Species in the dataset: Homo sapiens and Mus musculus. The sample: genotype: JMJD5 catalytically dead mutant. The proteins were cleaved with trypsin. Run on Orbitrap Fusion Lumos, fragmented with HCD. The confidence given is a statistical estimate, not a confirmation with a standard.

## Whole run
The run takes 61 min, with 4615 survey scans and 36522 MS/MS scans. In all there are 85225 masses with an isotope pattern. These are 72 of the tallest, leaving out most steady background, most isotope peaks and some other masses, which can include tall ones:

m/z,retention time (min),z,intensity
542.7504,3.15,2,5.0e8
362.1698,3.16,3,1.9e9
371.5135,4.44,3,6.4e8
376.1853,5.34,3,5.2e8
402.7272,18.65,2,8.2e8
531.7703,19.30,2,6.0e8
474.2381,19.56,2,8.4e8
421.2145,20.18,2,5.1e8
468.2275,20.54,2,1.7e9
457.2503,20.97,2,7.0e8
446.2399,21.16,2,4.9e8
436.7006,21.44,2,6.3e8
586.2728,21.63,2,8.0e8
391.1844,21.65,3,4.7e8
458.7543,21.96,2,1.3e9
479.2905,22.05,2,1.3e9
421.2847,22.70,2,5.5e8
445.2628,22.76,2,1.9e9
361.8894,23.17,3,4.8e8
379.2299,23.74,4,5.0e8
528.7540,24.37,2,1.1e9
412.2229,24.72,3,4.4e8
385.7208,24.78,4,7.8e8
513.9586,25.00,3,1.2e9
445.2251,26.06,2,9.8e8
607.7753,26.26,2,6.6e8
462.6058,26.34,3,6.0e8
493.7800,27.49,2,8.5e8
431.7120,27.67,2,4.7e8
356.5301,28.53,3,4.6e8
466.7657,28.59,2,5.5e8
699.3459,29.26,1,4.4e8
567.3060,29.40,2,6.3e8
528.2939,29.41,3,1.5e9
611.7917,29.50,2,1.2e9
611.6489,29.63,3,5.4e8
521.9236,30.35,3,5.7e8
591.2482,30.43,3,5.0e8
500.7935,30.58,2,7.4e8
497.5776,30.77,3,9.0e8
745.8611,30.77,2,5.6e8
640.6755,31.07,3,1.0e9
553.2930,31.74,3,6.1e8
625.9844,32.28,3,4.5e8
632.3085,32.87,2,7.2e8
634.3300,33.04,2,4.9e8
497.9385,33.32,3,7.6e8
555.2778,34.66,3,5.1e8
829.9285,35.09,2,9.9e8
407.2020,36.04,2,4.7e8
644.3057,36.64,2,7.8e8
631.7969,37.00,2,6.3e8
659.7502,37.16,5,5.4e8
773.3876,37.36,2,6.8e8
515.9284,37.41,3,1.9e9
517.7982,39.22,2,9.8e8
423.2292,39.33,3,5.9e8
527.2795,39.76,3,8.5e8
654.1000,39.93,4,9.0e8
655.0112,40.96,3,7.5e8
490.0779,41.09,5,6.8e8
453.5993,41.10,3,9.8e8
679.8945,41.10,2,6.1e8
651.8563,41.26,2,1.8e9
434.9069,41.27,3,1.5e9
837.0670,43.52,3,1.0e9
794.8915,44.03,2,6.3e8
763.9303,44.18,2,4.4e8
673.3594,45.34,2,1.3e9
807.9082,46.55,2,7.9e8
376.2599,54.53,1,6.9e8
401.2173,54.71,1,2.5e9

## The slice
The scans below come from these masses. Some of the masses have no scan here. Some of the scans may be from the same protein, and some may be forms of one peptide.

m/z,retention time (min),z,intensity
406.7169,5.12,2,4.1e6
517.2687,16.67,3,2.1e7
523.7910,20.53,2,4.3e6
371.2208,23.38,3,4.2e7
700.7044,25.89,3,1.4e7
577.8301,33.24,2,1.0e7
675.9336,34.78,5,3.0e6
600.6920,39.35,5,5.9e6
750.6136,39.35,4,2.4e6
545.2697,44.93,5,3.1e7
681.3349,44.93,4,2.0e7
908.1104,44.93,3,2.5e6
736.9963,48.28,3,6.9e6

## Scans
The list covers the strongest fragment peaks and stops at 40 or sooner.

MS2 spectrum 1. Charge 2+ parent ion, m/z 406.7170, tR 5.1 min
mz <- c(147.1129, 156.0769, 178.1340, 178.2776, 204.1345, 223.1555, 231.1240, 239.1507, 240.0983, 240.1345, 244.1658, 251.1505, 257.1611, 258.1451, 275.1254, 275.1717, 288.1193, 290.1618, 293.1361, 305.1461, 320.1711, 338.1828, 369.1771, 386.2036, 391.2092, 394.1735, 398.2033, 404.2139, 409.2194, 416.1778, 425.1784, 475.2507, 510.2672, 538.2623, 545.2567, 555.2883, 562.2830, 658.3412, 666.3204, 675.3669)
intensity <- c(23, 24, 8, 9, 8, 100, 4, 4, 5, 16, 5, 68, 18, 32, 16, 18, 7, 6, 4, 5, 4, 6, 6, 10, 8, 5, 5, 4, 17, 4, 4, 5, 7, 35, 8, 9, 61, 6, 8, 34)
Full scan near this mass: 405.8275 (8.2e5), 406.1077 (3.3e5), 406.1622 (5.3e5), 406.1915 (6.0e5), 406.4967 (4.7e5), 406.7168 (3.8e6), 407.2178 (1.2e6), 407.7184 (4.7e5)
Peptide candidates: {"HISAEQK": "high"}
Annotated peaks: a2 at 223.16 | b2 at 251.15 | y5 at 562.28 | b5 at 538.26 | y6 at 675.37 | y2-NH3 at 258.15 | y1 at 147.11 | y2 at 275.17 | y2-H2O at 257.16 | b4 at 409.22 | y3-H2O at 386.20 | b6 at 666.32 | y5-NH3 at 545.26 | b4-H2O at 391.21 | a5 at 510.27 | internal-SAE at 288.12 | b3 at 338.18 | y6-NH3 at 658.34 | precursor-NH3++ at 398.20 | y4 at 475.25 | internal-SAEQ at 416.18 | y3 at 404.21 | b3-H2O at 320.17

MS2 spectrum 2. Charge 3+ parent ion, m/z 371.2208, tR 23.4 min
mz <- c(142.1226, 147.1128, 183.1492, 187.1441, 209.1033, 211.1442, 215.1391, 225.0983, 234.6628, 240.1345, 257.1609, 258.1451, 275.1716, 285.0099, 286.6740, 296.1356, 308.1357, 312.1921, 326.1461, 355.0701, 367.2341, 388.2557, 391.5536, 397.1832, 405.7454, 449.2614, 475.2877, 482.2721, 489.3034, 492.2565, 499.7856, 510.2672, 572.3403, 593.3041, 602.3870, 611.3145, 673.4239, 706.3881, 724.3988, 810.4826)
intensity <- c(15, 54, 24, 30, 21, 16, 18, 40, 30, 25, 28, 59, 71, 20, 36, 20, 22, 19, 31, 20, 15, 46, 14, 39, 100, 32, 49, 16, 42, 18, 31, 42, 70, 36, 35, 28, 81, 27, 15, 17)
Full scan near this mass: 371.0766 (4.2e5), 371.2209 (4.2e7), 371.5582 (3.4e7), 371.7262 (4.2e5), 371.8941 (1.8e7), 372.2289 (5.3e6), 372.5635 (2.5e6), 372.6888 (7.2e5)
Peptide candidates: {"LTSHAITLQK": "high"}
Annotated peaks: y7++ at 405.75 | y6 at 673.42 | y2 at 275.17 | y2-NH3 at 258.15 | y1 at 147.11 | y3 at 388.26 | y4 at 489.30 | b5 at 510.27 | internal-SH at 225.10 | internal-TSHA at 397.18 | y5 at 602.39 | y8++ at 449.26 | y9++ at 499.79 | internal-TSH at 326.15 | a2 at 187.14 | y2-H2O at 257.16 | b7-H2O at 706.39 | internal-TSH-H2O at 308.14 | internal-HA at 209.10 | internal-SHA at 296.14 | b5-H2O at 492.26 | b2 at 215.14 | y7 at 810.48 | a5 at 482.27 | b7 at 724.40

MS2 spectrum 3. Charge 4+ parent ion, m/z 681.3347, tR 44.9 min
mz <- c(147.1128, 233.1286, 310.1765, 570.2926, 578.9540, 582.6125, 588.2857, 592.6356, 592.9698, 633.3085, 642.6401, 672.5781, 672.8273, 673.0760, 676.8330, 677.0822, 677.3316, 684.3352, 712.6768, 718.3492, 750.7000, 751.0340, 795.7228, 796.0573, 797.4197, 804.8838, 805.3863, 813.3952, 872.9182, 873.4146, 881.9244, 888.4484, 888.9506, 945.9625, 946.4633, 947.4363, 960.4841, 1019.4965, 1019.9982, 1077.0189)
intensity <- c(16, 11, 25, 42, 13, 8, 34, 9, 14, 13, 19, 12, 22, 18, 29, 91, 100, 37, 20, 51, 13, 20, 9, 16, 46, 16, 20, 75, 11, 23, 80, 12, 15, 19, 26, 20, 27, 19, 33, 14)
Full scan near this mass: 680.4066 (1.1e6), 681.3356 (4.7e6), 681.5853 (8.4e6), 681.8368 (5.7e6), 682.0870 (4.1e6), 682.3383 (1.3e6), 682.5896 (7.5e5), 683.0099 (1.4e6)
Peptide candidates: {"QARNSQFDFLRFDHYLNPYYK": "high"}
Annotated peaks: precursor-NH3++++ iso1 at 677.33 | precursor-NH3++++ at 677.08 | b14++ at 881.92 | b13++ at 813.40 | b17+++ at 718.35 | y6 at 797.42 | y4 at 570.29 | y5 at 684.34 | b14+++ at 588.29 | b16++ at 1020.00 | precursor-H2O++++ at 676.83 | y7 at 960.48 | y14++ iso1 at 946.46 | y2 at 310.18 | b14-NH3++ at 873.41 | b8 at 947.44 | b18+++ iso1 at 751.03 | b13-NH3++ iso1 at 805.39 | y14++ at 945.96 | y15++ at 1019.50 | b15+++ at 642.64 | b13-NH3++ at 804.88 | y1 at 147.11 | y13++ iso1 at 888.95 | b17++ at 1077.02 | y13+++ iso1 at 592.97 | b18+++ at 750.70 | y13++ at 888.45 | b14-H2O++ at 872.92 | y13+++ at 592.64

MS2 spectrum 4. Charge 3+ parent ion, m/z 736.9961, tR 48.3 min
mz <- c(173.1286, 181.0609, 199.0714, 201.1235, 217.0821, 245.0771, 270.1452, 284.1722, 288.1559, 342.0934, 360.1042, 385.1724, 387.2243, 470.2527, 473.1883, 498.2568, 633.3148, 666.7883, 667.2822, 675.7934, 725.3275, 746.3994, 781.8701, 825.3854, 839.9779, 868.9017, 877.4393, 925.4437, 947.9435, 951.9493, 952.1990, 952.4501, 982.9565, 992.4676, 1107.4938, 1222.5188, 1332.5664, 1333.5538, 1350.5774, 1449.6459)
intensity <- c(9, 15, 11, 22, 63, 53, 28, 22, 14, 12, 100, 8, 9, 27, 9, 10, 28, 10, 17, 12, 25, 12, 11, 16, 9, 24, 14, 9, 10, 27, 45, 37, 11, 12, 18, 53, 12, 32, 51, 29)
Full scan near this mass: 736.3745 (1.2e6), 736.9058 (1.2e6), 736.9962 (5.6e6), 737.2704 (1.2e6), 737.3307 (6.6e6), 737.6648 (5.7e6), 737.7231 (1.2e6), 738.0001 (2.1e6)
Peptide candidates: {"DEDLSSLVQDDDMLYWHK": "high"}
Annotated peaks: b3 at 360.10 | a2 at 217.08 | b2 at 245.08 | y9 at 1222.52 | y10 at 1350.58 | y10-NH3 at 1333.55 | y11 at 1449.65 | y4 at 633.31 | internal-LSS-H2O at 270.15 | y3 at 470.25 | y11++ at 725.33 | y14++ at 868.90 | internal-LS at 201.12 | y2 at 284.17 | y8 at 1107.49 | y10-NH3++ at 667.28 | y13++ at 825.39 | y6 at 877.44 | internal-LSS at 288.16 | y5 at 746.40 | y10++ at 675.79 | y7 at 992.47 | b3-H2O at 342.09 | y12++ at 781.87 | y16++ at 982.96 | y10-H2O++ at 666.79 | internal-SSLV at 387.22 | y15++ at 925.44 | b4 at 473.19 | internal-LS-CO at 173.13

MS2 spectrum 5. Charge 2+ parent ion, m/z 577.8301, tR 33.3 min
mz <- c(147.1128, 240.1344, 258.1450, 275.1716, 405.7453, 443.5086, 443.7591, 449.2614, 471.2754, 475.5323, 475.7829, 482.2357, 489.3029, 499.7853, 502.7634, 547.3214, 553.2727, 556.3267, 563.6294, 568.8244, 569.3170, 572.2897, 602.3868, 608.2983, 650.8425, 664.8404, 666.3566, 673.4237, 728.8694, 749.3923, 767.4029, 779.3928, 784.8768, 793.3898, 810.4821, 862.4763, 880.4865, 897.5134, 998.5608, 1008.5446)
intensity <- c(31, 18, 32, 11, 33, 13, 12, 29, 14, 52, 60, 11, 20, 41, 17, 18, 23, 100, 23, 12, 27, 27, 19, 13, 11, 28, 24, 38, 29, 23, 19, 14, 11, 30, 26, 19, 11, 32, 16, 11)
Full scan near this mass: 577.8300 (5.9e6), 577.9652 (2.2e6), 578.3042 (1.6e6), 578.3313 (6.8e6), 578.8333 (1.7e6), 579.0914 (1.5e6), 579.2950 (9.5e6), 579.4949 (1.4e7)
Compared with scan 2, this peptide measures about 43.01 Da heavier. Recurring here: scan 2's y2, y4, y5, y6, y7, y7++, y8++ and y9++. Shifted by that mass: scan 2's b2 to 258.15, b5 to 553.27, b7 to 767.40.
Peptide candidates: {"(carb)-LTSHAITLQK": "fairly high"}
Annotated peaks: y9++ at 499.79 | y6 at 673.42 | y7++ at 405.75 | b2 at 258.15 | y8 at 897.51 | y1 at 147.11 | y8++ at 449.26 | precursor-NH3++ at 569.32 | y7 at 810.48 | b6 at 666.36 | b7-H2O at 749.39 | b5 at 553.27 | y4 at 489.30 | b8-H2O at 862.48 | b7 at 767.40 | y5 at 602.39 | b2-H2O at 240.13 | y9 at 998.56 | precursor-H2O++ at 568.82 | y2 at 275.17 | b4 at 482.24 | b9 at 1008.54 | b8 at 880.49

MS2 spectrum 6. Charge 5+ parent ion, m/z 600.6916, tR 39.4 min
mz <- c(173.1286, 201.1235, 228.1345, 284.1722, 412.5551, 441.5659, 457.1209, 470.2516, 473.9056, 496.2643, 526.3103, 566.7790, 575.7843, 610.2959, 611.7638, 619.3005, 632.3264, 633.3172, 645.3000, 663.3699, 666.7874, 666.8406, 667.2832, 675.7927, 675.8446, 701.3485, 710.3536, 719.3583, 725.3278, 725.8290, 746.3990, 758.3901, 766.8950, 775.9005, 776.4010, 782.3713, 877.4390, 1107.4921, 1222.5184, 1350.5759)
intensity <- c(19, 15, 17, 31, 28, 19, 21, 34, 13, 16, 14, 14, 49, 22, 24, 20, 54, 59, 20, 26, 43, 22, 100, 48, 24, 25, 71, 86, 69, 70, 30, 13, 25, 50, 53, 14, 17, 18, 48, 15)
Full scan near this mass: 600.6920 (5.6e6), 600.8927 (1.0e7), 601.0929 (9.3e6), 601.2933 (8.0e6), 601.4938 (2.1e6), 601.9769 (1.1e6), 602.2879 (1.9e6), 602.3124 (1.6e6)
Against scan 4, this peptide measures about 790.46 Da heavier. Shared peaks include that scan's y4, y5, y6, y8, y9, y10, y10++ and y11++.
Peptide candidates: {"RLQQHKDEDLSSLVQDDDMLYWHK": "high"}
Annotated peaks: y10-NH3++ at 667.28 | b12++ at 719.36 | b12-H2O++ at 710.35 | y11++ iso1 at 725.83 | y11++ at 725.33 | y4 at 633.32 | b10++ at 632.33 | b13++ iso1 at 776.40 | b13++ at 775.90 | b9++ at 575.78 | y9 at 1222.52 | y10++ at 675.79 | y10-H2O++ at 666.79 | y3 at 470.25 | y2 at 284.17 | y5 at 746.40 | b5 at 663.37 | b13-H2O++ at 766.90 | b11++ at 675.84 | y9++ at 611.76 | b11-H2O++ at 666.84 | internal-LS-CO at 173.13 | y8 at 1107.49 | internal-VQ at 228.13 | y6 at 877.44 | internal-LS at 201.12 | y10 at 1350.58 | b9-H2O++ at 566.78 | b4 at 526.31

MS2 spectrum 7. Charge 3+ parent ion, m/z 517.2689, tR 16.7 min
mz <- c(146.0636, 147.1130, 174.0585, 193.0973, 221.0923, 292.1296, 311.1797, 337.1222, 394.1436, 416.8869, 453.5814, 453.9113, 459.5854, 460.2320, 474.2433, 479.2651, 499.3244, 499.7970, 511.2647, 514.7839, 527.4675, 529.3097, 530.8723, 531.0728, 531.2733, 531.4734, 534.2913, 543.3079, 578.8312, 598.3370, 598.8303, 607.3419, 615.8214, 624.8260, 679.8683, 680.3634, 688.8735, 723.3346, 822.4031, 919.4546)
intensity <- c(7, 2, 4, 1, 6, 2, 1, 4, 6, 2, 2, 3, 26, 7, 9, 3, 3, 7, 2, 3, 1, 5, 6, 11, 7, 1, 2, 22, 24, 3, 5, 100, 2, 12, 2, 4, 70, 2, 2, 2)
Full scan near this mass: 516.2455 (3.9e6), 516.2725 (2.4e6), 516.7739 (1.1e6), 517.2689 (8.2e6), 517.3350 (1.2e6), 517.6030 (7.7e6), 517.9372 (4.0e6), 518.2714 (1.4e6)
Peptide candidates: {"(ac)-MYGASGGRAKPERK": "high"}
Annotated peaks: y12++ at 607.34 | y13++ at 688.87 | y13+++ at 459.59 | y11++ at 578.83 | y10++ at 543.31 | a1 at 146.06 | y9++ at 499.80 | b3 at 394.14 | internal-YG at 221.09 | y12-NH3++ at 598.83 | y4 at 529.31 | b1 at 174.06 | b2 at 337.12 | y13-NH3++ at 680.36 | y12-H2O++ at 598.34 | internal-YGA at 292.13 | y13-H2O++ at 679.87 | y1 at 147.11 | precursor-H2O+++ at 511.26 | internal-YG-CO at 193.10

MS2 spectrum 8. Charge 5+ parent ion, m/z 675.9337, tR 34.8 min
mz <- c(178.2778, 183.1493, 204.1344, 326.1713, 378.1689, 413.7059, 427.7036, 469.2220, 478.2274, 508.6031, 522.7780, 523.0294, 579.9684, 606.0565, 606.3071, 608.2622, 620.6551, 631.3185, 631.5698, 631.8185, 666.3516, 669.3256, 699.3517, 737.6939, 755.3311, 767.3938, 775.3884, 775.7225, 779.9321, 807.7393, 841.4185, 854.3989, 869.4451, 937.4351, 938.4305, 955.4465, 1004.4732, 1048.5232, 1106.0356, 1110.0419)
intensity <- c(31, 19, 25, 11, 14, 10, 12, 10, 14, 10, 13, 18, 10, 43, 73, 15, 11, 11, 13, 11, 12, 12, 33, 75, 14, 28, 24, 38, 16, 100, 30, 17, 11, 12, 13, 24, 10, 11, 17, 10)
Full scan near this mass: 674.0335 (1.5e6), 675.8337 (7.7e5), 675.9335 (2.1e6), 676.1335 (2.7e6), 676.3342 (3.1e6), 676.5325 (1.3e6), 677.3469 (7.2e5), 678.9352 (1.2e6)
Peptide candidates: {"NPVC(cam)HFVTPLDGSVDVDEHRRPEAITTEGK": "fairly high"}
Annotated peaks: y22+++ at 807.74 | y20+++ at 737.69 | y21+++ iso1 at 775.72 | y19+++ at 699.35 | y23+++ at 841.42 | y2 at 204.13 | b8 at 955.45 | y21+++ at 775.39 | b7 at 854.40 | y20++ at 1106.04 | b5 at 608.26 | b6 at 755.33 | b8++ at 478.23 | b6++ at 378.17 | b8-H2O iso1 at 938.43 | b8-H2O at 937.44 | b12++ at 669.33 | b7++ at 427.70 | internal-PLD at 326.17 | y19++ at 1048.52 | y15++ at 869.45 | y15+++ at 579.97 | y13+++ at 508.60 | b8-H2O++ at 469.22

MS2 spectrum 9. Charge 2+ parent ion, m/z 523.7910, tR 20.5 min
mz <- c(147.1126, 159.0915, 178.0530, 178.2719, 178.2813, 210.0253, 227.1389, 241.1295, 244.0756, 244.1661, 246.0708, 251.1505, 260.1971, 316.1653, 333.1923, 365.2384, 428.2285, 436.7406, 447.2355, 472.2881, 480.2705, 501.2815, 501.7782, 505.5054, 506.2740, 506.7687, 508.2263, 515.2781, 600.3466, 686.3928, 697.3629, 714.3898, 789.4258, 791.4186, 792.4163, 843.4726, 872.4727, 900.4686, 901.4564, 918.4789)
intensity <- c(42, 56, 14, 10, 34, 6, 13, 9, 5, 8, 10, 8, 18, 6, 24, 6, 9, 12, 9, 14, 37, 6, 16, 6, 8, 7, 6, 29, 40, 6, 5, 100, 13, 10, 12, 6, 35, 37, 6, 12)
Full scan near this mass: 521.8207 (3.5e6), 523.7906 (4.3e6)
Peptide candidates: {"TRTLQNWK": "high"}
Annotated peaks: b6 at 714.39 | imm(W) at 159.09 | y1 at 147.11 | b5 at 600.35 | b7 at 900.47 | a7 at 872.47 | precursor-NH3++ at 515.28 | y2 at 333.19 | b4 at 472.29 | y6 at 789.43 | y3 at 447.24 | b2-NH3 at 241.13 | a6 at 686.39 | y2-NH3 at 316.17 | b6-NH3 at 697.36

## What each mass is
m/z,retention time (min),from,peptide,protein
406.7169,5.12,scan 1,HISAEQK,MLXIP (or a close relative)
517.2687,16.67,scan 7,(ac)-MYGASGGRAKPERK,SFSWAP
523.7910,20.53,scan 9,TRTLQNWK,MLXIP
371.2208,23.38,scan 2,LTSHAITLQK,MLXIP
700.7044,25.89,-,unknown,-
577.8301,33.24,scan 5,(carb)-LTSHAITLQK,MLXIP
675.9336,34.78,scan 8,NPVC(cam)HFVTPLDGSVDVDEHRRPEAITTEGK,MLXIP
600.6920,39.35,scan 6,RLQQHKDEDLSSLVQDDDMLYWHK,MLXIP
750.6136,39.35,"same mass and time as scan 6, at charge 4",RLQQHKDEDLSSLVQDDDMLYWHK,MLXIP
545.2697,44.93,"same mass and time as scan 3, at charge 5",QARNSQFDFLRFDHYLNPYYK,SFSWAP
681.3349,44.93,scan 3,QARNSQFDFLRFDHYLNPYYK,SFSWAP
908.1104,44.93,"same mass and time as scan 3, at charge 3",QARNSQFDFLRFDHYLNPYYK,SFSWAP
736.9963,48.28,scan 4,DEDLSSLVQDDDMLYWHK,MLXIP

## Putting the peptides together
- Scans 1, 2, 4, 5, 6, 8 and 9: 6 peptides of MLX-interacting protein (MLXIP, Q9HAP2). These scans cover residues 180-209, 232-255, 724-730, 752-761 and 826-833 of its 919 residues. 1 of the peptides could also come from a close relative.
- Scans 3 and 7: 2 peptides of Splicing factor, suppressor of white-apricot homolog (SFSWAP, Q12872). These scans cover residues 1-14 and 234-254 of its 951 residues.